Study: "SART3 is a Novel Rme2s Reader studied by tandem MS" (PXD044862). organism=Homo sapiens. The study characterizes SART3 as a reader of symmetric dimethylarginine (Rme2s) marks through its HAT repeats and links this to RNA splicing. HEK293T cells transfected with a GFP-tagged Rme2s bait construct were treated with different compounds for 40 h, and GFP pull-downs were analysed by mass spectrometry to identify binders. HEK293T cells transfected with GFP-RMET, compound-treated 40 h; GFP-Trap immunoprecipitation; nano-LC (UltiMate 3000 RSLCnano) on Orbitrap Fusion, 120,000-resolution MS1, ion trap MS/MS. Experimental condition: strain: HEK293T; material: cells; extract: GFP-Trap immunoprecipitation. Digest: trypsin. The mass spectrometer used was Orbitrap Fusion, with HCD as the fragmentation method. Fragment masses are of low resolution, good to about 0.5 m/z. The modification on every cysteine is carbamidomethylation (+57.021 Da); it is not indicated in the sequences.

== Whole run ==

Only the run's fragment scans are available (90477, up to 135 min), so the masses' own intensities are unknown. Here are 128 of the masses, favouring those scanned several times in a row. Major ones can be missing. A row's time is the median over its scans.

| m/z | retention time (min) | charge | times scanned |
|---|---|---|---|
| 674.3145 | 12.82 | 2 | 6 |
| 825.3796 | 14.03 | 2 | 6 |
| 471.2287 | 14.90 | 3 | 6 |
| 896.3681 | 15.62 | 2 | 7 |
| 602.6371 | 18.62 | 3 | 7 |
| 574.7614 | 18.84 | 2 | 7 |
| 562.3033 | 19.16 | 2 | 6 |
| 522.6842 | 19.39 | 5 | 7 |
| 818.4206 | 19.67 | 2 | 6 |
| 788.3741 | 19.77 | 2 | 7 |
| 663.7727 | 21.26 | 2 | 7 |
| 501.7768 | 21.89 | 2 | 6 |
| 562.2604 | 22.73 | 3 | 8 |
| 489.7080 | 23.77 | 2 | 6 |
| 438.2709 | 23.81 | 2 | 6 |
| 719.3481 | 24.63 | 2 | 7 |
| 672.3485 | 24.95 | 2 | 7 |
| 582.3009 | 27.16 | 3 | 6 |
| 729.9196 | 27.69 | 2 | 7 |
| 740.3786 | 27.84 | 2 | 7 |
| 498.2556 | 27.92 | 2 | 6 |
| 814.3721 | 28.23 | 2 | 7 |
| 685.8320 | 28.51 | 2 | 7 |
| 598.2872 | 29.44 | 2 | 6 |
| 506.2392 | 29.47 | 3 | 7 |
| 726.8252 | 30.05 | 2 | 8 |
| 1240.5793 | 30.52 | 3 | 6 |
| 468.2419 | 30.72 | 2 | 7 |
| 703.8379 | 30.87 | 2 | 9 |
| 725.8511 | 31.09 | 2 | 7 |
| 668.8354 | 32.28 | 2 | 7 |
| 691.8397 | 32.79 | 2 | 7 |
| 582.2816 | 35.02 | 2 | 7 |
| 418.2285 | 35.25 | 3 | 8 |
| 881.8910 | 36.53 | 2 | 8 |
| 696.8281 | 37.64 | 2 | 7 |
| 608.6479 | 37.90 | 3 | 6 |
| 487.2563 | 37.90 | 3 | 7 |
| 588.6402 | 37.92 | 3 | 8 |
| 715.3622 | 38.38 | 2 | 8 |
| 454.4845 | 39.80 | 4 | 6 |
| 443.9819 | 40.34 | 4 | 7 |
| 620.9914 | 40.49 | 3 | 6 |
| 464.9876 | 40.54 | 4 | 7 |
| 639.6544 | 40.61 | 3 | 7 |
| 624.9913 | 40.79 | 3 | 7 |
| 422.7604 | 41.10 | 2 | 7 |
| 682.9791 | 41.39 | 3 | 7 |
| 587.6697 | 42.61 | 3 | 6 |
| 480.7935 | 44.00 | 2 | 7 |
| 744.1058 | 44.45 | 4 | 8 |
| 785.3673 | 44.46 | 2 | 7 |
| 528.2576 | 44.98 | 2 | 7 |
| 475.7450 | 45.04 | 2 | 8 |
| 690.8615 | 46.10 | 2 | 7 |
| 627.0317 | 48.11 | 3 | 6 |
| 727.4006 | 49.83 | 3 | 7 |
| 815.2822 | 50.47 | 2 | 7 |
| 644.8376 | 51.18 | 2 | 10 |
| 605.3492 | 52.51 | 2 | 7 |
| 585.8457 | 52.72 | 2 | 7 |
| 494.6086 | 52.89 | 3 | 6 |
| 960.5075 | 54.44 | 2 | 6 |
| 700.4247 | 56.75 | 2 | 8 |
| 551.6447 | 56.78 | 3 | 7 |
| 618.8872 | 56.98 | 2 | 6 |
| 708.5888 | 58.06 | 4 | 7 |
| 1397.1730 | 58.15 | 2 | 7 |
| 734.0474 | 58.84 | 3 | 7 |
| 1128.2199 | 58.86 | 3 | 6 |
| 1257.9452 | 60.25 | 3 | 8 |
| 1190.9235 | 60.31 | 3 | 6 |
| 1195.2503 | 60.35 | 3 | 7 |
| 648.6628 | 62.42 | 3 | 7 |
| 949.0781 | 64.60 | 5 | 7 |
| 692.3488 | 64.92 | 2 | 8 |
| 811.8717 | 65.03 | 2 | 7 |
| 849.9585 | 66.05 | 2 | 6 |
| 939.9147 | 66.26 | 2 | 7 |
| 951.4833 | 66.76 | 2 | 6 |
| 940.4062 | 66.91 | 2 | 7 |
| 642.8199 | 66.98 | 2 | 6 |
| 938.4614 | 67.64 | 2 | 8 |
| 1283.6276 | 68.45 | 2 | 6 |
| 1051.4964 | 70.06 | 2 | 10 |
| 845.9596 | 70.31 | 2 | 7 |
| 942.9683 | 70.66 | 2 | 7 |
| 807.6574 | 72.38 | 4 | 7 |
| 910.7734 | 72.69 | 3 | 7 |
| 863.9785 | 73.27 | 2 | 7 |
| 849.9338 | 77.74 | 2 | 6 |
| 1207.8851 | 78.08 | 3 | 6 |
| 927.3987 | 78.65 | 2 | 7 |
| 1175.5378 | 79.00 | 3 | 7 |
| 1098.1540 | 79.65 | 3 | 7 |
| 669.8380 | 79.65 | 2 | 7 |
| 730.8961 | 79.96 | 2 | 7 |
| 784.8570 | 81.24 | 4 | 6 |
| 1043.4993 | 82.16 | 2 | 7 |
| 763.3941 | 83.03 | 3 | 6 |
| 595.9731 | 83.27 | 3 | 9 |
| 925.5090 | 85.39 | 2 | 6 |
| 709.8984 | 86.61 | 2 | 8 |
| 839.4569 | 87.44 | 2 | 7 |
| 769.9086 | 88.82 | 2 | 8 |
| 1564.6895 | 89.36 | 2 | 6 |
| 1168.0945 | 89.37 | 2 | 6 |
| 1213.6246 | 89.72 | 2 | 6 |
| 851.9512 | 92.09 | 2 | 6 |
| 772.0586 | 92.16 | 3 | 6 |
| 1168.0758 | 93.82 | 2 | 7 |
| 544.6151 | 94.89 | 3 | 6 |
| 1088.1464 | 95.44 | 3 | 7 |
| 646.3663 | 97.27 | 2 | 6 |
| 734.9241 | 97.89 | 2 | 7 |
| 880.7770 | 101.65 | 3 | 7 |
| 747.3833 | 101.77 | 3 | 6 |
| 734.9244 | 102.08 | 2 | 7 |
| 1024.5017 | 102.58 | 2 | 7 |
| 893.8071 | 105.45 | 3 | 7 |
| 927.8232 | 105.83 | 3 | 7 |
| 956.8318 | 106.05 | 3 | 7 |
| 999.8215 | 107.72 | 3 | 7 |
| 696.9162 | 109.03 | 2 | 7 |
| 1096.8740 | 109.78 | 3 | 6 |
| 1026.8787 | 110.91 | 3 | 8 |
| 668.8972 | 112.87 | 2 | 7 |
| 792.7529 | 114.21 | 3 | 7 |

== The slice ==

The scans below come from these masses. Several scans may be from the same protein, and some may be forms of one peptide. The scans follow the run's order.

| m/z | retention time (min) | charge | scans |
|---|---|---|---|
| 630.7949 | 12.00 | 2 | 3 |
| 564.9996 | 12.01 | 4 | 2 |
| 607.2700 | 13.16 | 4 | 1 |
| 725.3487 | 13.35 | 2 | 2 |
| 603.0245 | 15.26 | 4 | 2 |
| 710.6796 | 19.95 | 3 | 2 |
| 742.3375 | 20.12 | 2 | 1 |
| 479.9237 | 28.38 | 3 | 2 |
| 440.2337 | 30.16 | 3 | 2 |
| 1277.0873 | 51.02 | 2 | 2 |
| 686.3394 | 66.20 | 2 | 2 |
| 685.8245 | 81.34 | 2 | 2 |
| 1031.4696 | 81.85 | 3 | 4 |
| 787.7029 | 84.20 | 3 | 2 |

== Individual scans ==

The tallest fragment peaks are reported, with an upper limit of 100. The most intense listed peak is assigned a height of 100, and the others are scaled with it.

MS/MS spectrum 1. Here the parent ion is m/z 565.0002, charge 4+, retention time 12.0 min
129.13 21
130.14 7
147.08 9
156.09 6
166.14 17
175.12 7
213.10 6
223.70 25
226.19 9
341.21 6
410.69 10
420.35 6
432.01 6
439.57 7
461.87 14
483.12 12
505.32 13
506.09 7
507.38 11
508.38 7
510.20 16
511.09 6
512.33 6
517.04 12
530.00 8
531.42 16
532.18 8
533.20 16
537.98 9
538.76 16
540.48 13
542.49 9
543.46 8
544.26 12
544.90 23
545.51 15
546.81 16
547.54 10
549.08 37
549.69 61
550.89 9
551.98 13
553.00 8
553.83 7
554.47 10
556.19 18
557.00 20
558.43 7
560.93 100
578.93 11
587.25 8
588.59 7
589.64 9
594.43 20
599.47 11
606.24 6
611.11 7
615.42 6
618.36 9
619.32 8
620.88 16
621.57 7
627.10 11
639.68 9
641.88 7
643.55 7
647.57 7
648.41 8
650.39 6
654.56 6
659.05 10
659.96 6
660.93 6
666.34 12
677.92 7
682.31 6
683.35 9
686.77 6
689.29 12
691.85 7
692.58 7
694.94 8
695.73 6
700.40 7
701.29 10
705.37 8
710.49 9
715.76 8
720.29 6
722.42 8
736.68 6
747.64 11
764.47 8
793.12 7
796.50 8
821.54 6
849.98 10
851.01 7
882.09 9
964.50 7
Peak assignments:
166.14 → y(2)++ +RR
560.93 → y(4) +DD
747.64 → y(14)++
796.50 → y(15)++ +P
639.68 → y(20)+++
551.98 → b(6)
Candidates, best first:
#1 KPDGPGGGPGGSHM(ox)GGNYGDDRR (99%)
Protein: RNA-binding protein FUS (FUS, P35637)

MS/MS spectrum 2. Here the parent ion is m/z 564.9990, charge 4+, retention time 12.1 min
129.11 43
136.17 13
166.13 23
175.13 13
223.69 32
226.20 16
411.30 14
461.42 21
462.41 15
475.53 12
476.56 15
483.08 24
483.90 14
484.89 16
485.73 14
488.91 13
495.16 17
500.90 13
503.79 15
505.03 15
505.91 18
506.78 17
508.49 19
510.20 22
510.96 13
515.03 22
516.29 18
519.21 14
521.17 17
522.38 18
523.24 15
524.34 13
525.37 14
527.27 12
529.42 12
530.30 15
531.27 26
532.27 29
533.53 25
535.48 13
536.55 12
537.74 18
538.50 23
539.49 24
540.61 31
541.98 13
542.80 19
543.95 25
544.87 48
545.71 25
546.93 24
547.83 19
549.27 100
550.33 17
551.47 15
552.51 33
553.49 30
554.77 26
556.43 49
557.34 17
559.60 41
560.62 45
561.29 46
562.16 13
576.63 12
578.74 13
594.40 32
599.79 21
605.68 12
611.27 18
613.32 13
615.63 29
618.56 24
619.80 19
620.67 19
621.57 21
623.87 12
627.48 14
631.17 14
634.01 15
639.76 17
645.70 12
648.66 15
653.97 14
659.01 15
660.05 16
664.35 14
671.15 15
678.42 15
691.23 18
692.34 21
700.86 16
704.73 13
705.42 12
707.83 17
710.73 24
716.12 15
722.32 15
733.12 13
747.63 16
Peak assignments:
561.29 → y(4)
618.56 → y(5) +G
691.23 → y(12)++
226.20 → b(2) +KP
552.51 → b(6)
483.08 → b(12)++
136.17 → imm. Y
562.16 → y(4) iso1
Candidates, best first:
#1 KPDGPGGGPGGSHM(ox)GGNYGDDRR (99%)
Protein: RNA-binding protein FUS (FUS, P35637)

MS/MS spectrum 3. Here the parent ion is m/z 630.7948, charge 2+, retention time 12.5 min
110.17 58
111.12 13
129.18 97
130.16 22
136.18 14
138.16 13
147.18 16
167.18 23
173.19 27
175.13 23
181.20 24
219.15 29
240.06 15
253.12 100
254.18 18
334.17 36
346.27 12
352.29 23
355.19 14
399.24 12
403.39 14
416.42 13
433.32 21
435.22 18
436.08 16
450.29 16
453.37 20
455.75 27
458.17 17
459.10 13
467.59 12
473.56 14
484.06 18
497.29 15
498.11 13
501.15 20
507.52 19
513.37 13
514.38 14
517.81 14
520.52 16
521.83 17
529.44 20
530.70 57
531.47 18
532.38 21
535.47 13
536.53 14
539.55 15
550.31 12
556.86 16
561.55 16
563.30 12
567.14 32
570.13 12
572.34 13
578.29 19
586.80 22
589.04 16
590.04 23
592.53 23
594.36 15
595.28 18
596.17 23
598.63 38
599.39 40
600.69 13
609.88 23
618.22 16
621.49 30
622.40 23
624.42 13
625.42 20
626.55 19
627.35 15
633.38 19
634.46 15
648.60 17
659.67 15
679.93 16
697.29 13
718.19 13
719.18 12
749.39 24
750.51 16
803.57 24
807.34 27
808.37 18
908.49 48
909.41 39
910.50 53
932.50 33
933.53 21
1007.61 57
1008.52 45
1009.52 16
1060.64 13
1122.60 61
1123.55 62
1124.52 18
Peak assignments:
175.13 → y(1) +R
633.38 → y(6)
1008.52 → y(9) +LMM
1123.55 → y(10) +D
253.12 → b(2) +HD
497.29 → b(4) +LM
1009.52 → y(9) iso1
1124.52 → y(10) iso1
Candidates, best first:
#1 HDLMMKGEGSR (90%)
Protein: Cleavage and polyadenylation specificity factor subunit 2 (CPSF2, Q9P2I0)

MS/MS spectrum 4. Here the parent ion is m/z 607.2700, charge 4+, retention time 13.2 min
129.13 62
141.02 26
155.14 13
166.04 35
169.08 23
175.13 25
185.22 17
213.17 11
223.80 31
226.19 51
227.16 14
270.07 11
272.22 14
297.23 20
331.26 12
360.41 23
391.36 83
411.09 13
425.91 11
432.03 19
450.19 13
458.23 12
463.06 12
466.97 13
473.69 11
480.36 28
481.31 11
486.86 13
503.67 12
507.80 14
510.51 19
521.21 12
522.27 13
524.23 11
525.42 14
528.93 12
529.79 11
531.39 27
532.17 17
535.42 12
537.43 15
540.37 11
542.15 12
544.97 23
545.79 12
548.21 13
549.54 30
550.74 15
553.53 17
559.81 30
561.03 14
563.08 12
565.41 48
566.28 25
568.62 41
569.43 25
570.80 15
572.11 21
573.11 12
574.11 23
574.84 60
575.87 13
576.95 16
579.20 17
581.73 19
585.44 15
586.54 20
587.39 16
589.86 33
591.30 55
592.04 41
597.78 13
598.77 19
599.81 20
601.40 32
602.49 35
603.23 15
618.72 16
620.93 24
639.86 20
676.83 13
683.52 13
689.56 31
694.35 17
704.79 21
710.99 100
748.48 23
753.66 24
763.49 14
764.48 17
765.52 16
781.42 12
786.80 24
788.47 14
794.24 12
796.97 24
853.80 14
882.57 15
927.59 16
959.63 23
Peak assignments:
175.13 → y(1) +R
331.26 → y(2) +R
166.04 → y(2)++
223.80 → y(3)++ +D
781.42 → y(6) +YGD
391.36 → y(6)++
748.48 → y(14)++
796.97 → y(15)++ +P
853.80 → y(17)++ +GG
882.57 → y(18)++ +G
959.63 → y(20)++ +GP
169.08 → b(2) +AP
297.23 → b(3) +K
549.54 → b(19)+++
710.99 → y(22)+++ or y(13)-H2O++
Candidates, best first:
#1 APKPDGPGGGPGGSHM(ox)GGN(deam)YGDDRR (95%)
Protein: RNA-binding protein FUS (FUS, P35637)

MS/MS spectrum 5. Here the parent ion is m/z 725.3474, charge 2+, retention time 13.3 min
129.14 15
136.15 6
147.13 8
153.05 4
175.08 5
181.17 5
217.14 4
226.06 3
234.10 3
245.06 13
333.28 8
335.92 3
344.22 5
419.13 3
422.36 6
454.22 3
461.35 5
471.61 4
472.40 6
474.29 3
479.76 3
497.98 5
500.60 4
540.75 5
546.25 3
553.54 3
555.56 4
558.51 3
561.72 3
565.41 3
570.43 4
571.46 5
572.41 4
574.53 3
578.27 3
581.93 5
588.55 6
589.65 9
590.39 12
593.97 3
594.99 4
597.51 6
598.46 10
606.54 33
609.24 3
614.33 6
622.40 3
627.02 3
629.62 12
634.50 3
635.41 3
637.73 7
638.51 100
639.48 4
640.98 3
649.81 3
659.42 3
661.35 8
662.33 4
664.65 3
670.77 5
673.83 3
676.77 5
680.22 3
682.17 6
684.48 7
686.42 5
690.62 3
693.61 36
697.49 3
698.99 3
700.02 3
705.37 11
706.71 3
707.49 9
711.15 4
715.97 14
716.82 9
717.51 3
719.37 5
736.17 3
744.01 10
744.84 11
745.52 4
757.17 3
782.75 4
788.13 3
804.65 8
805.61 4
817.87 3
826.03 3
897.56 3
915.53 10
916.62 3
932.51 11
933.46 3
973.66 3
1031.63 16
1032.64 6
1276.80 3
Peak assignments:
333.28 → y(3) +GEK
461.35 → y(4) +K
590.39 → y(5) +E
705.37 → y(6) +D
804.65 → y(7) +V
932.51 → y(8) +Q
1031.63 → y(9) +V
638.51 → y(11)++ +PM(ox)
175.08 → b(2) +SS
419.13 → b(4) +PM(ox)
745.52 → b(7) +VQV
129.14 → y(1)-H2O
915.53 → y(8)-NH3
629.62 → y(11)-H2O++
805.61 → y(7) iso1
916.62 → y(8)-NH3 iso1
933.46 → y(8) iso1
1032.64 → y(9) iso1
Candidates, best first:
#1 SSPM(ox)VQVDEKGEK (99%)
Protein: La-related protein 4 (LARP4, Q71RC2)

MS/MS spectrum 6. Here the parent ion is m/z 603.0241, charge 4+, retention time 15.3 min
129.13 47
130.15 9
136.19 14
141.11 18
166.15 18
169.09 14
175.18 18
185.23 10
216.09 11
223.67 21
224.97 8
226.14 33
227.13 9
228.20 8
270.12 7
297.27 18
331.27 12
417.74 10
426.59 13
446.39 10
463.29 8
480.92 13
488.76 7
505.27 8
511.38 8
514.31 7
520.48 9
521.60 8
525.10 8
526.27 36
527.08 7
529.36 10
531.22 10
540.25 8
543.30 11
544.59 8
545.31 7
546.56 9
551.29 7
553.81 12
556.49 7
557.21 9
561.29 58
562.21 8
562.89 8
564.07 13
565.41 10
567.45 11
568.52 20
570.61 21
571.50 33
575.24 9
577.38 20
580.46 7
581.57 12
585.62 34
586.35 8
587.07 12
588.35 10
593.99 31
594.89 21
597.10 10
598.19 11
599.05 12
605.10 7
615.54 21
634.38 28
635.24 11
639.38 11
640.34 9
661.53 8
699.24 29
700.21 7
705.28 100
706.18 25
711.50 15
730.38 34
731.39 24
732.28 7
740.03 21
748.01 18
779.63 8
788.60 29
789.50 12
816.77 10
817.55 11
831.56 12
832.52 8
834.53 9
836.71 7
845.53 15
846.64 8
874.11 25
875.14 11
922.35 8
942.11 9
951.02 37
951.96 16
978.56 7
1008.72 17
Against scan 4, the neutral mass is about 16.98 Da lighter. Shared peaks include scan 4's b(2), b(3), y(1) and y(2). Shifted by that mass, divided by the ion's charge: that scan's y(14)++ to 740.03, y(15)++ to 788.60, y(17)++ to 845.53, y(18)++ to 874.11, y(20)++ to 951.02.
Peak assignments:
175.18 → y(1) +R
331.27 → y(2) +R
446.39 → y(3) +D
561.29 → y(4) +D
711.50 → y(13)++
740.03 → y(14)++ +G
788.60 → y(15)++ +P
526.27 → y(15)+++
816.77 → y(16)++ +G
845.53 → y(17)++ +G
874.11 → y(18)++ +G
922.35 → y(19)++ +P
951.02 → y(20)++ +G
1008.72 → y(21)++ +D
705.28 → y(22)+++ +P
169.09 → b(2) +AP
297.27 → b(3) +K
834.53 → b(10)
417.74 → b(10)++
543.30 → y(4)-H2O
514.31 → b(13)-H2O++
141.11 → a(2)
136.19 → imm. Y
562.21 → y(4) iso1
Candidates, best first:
#1 APKPDGPGGGPGGSHMGGNYGDDRR (99%)
Protein: RNA-binding protein FUS (FUS, P35637)

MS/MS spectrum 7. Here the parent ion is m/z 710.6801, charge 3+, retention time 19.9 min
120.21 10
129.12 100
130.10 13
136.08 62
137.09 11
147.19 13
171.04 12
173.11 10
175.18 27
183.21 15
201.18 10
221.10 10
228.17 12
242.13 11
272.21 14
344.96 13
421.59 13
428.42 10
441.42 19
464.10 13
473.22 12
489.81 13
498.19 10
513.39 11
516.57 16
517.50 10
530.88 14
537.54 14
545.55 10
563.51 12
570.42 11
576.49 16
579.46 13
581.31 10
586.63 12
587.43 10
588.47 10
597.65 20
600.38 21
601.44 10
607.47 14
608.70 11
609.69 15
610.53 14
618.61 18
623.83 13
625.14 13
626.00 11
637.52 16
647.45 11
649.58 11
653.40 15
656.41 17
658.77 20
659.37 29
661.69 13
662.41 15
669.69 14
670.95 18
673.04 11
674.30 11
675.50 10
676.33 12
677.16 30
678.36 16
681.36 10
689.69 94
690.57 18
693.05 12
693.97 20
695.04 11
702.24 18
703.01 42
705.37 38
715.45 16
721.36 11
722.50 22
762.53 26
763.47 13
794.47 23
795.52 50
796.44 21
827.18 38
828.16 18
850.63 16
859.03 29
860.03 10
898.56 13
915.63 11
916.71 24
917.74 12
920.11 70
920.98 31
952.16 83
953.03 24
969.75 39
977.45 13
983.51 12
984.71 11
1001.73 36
Peak assignments:
175.18 → y(1) +R
272.21 → y(2) +P
428.42 → y(3) +R
794.47 → y(16)++
859.03 → y(17)++ +E
916.71 → y(18)++ +D
952.16 → y(19)++ +A
1001.73 → y(20)++ +V
228.17 → b(2) +KV
600.38 → b(6)
969.75 → b(20)-H2O++
601.44 → b(6) iso1
Candidates, best first:
#1 KVADEGSGPTAGDM(ox)AGLERPR (99%)
Protein: Uncharacterized protein KIAA1671 (KIAA1671, Q9BY89)

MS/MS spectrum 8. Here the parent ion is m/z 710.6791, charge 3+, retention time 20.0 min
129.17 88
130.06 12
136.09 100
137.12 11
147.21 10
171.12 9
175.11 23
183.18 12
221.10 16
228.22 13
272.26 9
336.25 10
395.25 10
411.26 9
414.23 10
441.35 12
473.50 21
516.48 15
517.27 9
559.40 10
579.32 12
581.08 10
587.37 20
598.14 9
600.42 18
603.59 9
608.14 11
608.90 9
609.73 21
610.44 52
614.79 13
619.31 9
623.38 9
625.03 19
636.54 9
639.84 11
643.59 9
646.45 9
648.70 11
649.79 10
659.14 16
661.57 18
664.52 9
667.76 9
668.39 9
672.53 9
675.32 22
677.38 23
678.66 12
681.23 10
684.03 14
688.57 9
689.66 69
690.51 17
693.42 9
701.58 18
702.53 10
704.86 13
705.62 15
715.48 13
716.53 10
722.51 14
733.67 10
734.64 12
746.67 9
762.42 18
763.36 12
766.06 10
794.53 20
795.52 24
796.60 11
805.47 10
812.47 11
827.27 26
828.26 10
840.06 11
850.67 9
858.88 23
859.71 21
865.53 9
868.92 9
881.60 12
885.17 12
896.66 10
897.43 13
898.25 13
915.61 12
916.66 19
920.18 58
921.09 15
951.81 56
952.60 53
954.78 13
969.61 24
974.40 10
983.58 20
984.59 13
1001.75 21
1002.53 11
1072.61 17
Same precursor as scan 7 and at about the same time. The peaks in common include that scan's b(2), b(6), y(1), y(16)++, y(17)++, y(18)++, y(19)++ and y(20)++.
Peak assignments:
175.11 → y(1) +R
559.40 → y(10)++
766.06 → y(15)++
794.53 → y(16)++ +G
858.88 → y(17)++ +E
916.66 → y(18)++ +D
951.81 → y(19)++ +A
1001.75 → y(20)++ +V
228.22 → b(2) +KV
414.23 → b(4) +AD
600.42 → b(6) +EG
272.26 → y(2) or b(5)++
704.86 → p-H2O+++
Candidates, best first:
#1 KVADEGSGPTAGDM(ox)AGLERPR (98%)
Protein: Uncharacterized protein KIAA1671 (KIAA1671, Q9BY89)

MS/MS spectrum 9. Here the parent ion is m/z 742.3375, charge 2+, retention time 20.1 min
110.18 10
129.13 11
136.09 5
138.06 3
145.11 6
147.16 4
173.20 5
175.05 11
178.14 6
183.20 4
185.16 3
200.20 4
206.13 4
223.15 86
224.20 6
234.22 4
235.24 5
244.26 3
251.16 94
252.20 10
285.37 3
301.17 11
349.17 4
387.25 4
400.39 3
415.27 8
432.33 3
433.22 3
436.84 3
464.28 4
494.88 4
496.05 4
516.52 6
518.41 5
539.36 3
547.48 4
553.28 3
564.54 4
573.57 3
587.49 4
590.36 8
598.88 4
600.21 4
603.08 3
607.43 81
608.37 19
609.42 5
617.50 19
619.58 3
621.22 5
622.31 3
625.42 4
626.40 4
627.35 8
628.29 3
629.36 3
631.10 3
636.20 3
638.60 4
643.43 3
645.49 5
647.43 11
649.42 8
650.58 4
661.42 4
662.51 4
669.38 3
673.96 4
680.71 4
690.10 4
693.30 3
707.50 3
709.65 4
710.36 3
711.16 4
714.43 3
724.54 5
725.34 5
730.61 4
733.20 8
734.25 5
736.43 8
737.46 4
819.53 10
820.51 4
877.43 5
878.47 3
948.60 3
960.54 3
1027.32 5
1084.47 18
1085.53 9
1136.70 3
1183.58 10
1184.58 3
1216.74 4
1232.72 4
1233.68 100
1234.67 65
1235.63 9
Peak assignments:
147.16 → y(1) +K
349.17 → y(3) +SD
464.28 → y(4) +D
649.42 → y(6) +GQ
736.43 → y(7) +S
1084.47 → y(11)
1183.58 → y(12) +V
173.20 → b(2) +TA
301.17 → b(3) +Q
400.39 → b(4) +V
129.13 → y(1)-H2O
244.26 → y(2)-H2O
647.43 → y(13)-H2O++
145.11 → a(2)
650.58 → y(6) iso1
737.46 → y(7) iso1
1085.53 → y(11) iso1
1184.58 → y(12) iso1
Candidates, best first:
#1 TAQVGGSFSGQDSDK (90%)
Protein: Inositol 1,4,5-trisphosphate-gated calcium channel ITPR2 (ITPR2, Q14571)

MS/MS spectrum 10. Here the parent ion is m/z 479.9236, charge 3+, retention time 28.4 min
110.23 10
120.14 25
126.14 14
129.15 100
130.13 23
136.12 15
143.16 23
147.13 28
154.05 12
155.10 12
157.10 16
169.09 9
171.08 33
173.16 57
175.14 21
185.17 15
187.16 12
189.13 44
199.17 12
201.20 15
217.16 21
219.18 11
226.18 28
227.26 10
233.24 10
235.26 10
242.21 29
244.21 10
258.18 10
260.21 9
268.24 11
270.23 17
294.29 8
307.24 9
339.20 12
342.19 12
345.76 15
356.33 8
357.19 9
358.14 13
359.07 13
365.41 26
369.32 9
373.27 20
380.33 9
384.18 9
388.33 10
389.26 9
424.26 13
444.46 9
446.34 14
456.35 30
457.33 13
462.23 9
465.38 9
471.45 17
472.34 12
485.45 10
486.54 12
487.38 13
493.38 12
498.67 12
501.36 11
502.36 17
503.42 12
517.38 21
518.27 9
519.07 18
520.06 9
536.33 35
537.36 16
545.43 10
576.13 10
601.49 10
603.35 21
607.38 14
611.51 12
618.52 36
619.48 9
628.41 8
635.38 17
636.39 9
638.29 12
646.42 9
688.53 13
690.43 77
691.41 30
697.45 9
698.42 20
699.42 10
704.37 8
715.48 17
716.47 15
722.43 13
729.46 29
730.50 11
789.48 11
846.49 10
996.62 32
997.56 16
Peak assignments:
175.14 → y(1) +R
446.34 → y(4) +SAL
517.38 → y(5) +A
618.52 → y(6) +T
715.48 → y(7) +P
258.18 → b(2) +RT
373.27 → b(3) +D
187.16 → b(3)++
536.33 → b(4) +Y
635.38 → b(5) +V
722.43 → b(6) +S
270.23 → y(2)-H2O
129.15 → a(1)
136.12 → imm. Y
537.36 → b(4) iso1
619.48 → y(6) iso1
636.39 → b(5) iso1
Candidates, best first:
#1 RTDYVSPTASALR selected as M+1 (99%)
Protein: Uncharacterized protein KIAA1671 (KIAA1671, Q9BY89)

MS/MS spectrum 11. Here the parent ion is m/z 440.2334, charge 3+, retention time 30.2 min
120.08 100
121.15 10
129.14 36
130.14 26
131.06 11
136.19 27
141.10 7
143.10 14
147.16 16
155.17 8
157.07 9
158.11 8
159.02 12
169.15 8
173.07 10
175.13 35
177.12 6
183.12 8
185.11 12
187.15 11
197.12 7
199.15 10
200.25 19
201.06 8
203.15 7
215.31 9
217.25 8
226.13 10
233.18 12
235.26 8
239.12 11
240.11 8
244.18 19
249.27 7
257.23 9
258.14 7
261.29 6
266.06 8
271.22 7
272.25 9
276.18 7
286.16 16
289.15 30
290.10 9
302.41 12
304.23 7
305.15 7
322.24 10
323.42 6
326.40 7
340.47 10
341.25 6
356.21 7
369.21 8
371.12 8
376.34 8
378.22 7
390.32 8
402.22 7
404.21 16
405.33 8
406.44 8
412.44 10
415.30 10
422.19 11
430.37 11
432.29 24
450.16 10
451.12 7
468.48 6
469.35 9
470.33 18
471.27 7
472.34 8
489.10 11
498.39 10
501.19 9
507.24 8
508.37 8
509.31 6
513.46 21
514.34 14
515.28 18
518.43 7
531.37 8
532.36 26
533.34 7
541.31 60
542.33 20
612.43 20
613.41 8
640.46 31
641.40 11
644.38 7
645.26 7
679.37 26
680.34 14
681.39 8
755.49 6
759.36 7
Peak assignments:
175.13 → y(1) +R
289.15 → y(2) +N
404.21 → y(3) +D
532.36 → y(4) +Q
679.37 → y(5) +F
340.47 → y(5)++
286.16 → b(2) +RE
200.25 → b(3)++ +I
470.33 → b(4) +A
541.31 → b(5) +A
640.46 → b(6) +V
515.28 → y(4)-NH3
129.14 → a(1)
120.08 → imm. F
471.27 → b(4) iso1
533.34 → y(4) iso1
542.33 → b(5) iso1
641.40 → b(6) iso1
680.34 → y(5) iso1
Candidates, best first:
#1 REIAAVFQDNR (99%)
Protein: Large ribosomal subunit protein uL10m (MRPL10, Q7Z7H8)

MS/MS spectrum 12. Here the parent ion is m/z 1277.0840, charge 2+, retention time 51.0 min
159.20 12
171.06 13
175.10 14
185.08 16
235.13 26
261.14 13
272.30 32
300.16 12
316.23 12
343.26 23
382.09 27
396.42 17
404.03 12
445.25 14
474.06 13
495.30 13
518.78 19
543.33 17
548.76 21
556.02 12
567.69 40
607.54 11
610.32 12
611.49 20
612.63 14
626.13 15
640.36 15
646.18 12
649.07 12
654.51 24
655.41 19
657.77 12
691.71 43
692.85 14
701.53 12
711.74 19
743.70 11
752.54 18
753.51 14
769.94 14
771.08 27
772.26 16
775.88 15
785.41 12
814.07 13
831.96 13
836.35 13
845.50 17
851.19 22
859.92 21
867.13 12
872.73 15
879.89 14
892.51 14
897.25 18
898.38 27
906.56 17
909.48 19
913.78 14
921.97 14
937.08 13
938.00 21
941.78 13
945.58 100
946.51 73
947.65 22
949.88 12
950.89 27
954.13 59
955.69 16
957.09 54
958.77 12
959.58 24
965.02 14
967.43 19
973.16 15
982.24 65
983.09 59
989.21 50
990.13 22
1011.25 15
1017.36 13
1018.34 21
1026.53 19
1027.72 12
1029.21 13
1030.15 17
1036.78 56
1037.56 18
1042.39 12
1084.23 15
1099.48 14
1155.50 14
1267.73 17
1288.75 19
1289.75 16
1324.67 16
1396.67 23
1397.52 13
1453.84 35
Peak assignments:
175.10 → y(1) +R
272.30 → y(2) +P
343.26 → y(3) +A
543.33 → y(5) +AE
898.38 → y(10)
955.69 → y(11) +G
1026.53 → y(12) +A
1155.50 → y(13) +E
1396.67 → y(16) +PSG
1453.84 → y(17) +G
892.51 → y(21)++
1030.15 → y(23)++ +QM(ox)
235.13 → b(2) +SM(ox)
382.09 → b(3) +F
495.30 → b(4) +L
957.09 → y(22)-H2O++
1324.67 → b(13)-NH3
1027.72 → y(12) iso1
1397.52 → y(16) iso1
Candidates, best first:
#1 SM(ox)FLQM(ox)GTTAGPSGEAGGGAGLAEAPR (99%)
Protein: Neurabin-2 (PPP1R9B, Q96SB3)

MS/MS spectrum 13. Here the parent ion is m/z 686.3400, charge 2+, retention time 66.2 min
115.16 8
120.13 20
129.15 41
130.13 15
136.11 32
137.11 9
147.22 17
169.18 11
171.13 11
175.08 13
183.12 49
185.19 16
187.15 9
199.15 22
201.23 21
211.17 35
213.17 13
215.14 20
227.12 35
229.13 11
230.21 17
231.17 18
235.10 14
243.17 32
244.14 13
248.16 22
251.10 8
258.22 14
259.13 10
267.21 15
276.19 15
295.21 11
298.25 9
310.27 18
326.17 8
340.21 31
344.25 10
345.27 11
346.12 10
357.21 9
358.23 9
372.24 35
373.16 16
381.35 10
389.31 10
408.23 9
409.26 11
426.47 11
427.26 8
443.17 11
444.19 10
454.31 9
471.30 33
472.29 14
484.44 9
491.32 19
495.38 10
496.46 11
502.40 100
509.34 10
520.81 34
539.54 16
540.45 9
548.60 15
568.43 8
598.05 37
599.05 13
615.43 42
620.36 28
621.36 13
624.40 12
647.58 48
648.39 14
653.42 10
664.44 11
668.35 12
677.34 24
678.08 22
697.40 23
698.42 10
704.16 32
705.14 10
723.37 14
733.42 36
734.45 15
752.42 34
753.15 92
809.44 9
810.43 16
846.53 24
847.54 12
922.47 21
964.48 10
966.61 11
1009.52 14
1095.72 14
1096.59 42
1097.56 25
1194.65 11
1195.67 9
Peak assignments:
175.08 → y(1) +R
491.32 → y(4) +NMA
620.36 → y(5) +E
733.42 → y(6) +I
846.53 → y(7) +L
1009.52 → y(8) +Y
1096.59 → y(9) +S
276.19 → b(2) +QF
752.42 → b(6)
229.13 → y(2)-NH3
258.22 → b(2)-H2O
345.27 → b(3)-H2O
509.34 → b(4)-NH3
248.16 → a(2)
677.34 → p-H2O++
120.13 → imm. F
136.11 → imm. Y
847.54 → y(7) iso1
1097.56 → y(9) iso1
Candidates, best first:
#1 QFSYLIENMAR (99%)
Protein: Small ribosomal subunit protein uS2m (MRPS2, Q9Y399)

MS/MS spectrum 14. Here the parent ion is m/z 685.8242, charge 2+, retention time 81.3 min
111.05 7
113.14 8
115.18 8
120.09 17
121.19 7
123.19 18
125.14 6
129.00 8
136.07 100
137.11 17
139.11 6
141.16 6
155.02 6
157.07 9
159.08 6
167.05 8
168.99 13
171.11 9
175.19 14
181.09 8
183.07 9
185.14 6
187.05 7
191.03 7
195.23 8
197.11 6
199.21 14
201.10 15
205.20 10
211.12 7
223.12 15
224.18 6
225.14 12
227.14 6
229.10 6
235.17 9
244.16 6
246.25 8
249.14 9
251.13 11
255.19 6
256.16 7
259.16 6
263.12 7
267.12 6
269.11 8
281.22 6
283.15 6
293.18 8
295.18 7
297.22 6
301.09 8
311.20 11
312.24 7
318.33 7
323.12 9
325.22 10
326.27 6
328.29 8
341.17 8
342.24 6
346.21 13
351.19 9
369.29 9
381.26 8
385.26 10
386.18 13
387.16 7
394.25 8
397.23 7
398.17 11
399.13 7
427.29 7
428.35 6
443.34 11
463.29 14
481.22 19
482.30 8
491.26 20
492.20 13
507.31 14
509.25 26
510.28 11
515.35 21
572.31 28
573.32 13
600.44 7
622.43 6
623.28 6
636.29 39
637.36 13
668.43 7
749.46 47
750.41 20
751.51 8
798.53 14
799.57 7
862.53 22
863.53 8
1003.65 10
Peak assignments:
175.19 → y(1) +R
246.25 → y(2) +A
507.31 → y(4) +NM(ox)
636.29 → y(5) +E
749.46 → y(6) +I
862.53 → y(7) +L
259.16 → b(2) +(pyro)-QF
346.21 → b(3) +S
509.25 → b(4) +Y
622.43 → b(5) +L
157.07 → y(1)-H2O
229.10 → y(2)-NH3
328.29 → b(3)-H2O
491.26 → b(4)-H2O
481.22 → a(4)
120.09 → imm. F
136.07 → imm. Y
510.28 → b(4) iso1
637.36 → y(5) iso1
750.41 → y(6) iso1
863.53 → y(7) iso1
Candidates, best first:
#1 (pyro)-QFSYLIENM(ox)AR (99%)
Protein: Small ribosomal subunit protein uS2m (MRPS2, Q9Y399)

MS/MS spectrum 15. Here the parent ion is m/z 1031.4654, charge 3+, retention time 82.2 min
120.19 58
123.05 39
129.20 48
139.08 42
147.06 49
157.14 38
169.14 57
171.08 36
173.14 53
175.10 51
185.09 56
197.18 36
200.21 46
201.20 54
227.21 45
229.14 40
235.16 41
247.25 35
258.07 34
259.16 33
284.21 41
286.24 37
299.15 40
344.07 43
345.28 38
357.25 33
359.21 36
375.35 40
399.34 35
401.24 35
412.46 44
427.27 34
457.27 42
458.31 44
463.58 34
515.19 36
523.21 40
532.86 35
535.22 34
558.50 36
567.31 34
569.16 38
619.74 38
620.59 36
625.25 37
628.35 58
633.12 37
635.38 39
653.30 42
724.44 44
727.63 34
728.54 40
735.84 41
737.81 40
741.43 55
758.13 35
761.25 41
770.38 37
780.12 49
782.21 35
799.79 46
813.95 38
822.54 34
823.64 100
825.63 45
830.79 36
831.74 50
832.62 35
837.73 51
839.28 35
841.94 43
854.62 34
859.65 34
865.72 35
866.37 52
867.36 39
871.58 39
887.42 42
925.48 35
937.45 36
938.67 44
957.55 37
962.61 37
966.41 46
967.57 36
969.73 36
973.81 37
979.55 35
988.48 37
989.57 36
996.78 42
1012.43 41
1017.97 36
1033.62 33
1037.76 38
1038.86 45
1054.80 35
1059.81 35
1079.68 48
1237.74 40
Peak assignments: none made
Candidates, best first: no confident match

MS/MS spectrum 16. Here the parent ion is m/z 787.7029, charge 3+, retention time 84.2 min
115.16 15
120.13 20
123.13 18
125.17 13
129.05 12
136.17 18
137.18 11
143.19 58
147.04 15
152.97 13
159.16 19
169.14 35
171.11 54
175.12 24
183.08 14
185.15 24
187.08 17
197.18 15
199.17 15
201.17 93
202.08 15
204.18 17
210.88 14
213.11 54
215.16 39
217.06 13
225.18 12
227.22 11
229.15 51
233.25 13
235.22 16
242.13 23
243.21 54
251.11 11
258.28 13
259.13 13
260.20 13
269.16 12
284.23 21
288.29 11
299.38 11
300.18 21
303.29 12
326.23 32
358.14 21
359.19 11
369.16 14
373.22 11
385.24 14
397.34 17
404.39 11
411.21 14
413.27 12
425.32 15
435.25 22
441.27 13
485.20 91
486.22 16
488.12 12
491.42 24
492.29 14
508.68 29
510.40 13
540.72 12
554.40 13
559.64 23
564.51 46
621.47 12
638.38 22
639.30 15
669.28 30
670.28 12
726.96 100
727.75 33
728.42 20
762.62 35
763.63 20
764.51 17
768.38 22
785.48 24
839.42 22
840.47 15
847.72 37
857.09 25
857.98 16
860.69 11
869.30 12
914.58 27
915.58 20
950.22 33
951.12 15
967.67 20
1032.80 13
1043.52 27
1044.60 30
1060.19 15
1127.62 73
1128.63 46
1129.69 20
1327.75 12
Peak assignments:
175.12 → y(1) +R
288.29 → y(2) +L
425.32 → y(3) +H
213.11 → y(3)++
554.40 → y(4) +E
669.28 → y(5) +D
768.38 → y(6) +V
839.42 → y(7) +A
967.67 → y(8) +Q
1127.62 → y(9) +C
564.51 → y(9)++
1327.75 → y(11) +SL
728.42 → y(12)++ +Q
857.09 → y(15)++ +GEA
950.22 → y(16)++ +W
1060.19 → y(18)++ +GY
243.21 → b(2) +LE
300.18 → b(3) +G
225.18 → b(2)-H2O
215.16 → a(2)
136.17 → imm. Y
159.16 → imm. W
670.28 → y(5) iso1
840.47 → y(7) iso1
1128.63 → y(9) iso1
Candidates, best first:
#1 LEGYWGEAQSLCQAVDEHLR (99%)
Protein: Neurabin-2 (PPP1R9B, Q96SB3)

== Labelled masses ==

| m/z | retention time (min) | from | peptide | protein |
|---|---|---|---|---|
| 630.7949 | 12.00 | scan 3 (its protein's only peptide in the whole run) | HDLMMKGEGSR | CPSF2 (rests on one peptide) |
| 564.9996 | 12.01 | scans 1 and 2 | KPDGPGGGPGGSHM(ox)GGNYGDDRR | FUS |
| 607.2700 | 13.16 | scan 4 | APKPDGPGGGPGGSHM(ox)GGN(deam)YGDDRR | FUS |
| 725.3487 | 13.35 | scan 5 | SSPM(ox)VQVDEKGEK | LARP4 |
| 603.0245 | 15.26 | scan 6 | APKPDGPGGGPGGSHMGGNYGDDRR | FUS |
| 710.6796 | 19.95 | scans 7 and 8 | KVADEGSGPTAGDM(ox)AGLERPR | KIAA1671 |
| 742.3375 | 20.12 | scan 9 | TAQVGGSFSGQDSDK | ITPR2 |
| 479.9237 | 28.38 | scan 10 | RTDYVSPTASALR selected as M+1 | KIAA1671 |
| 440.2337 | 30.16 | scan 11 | REIAAVFQDNR | MRPL10 |
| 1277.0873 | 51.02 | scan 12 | SM(ox)FLQM(ox)GTTAGPSGEAGGGAGLAEAPR | PPP1R9B |
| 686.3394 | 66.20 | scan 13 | QFSYLIENMAR | MRPS2 |
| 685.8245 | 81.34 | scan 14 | (pyro)-QFSYLIENM(ox)AR | MRPS2 |
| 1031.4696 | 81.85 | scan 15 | unlabelled | - |
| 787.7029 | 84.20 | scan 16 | LEGYWGEAQSLCQAVDEHLR | PPP1R9B |

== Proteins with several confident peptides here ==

- Scans 1, 2, 4 and 6: 2 peptides of RNA-binding protein FUS (FUS, P35637). These scans cover residues 449-473 of its 526 residues.
- Scans 7, 8 and 10: 2 peptides of Uncharacterized protein KIAA1671 (KIAA1671, Q9BY89). These scans cover residues 300-320 and 976-988 of its 1806 residues.
- Scans 12 and 16: 2 peptides of Neurabin-2 (PPP1R9B, Q96SB3). These scans cover residues 59-85 and 723-742 of its 817 residues.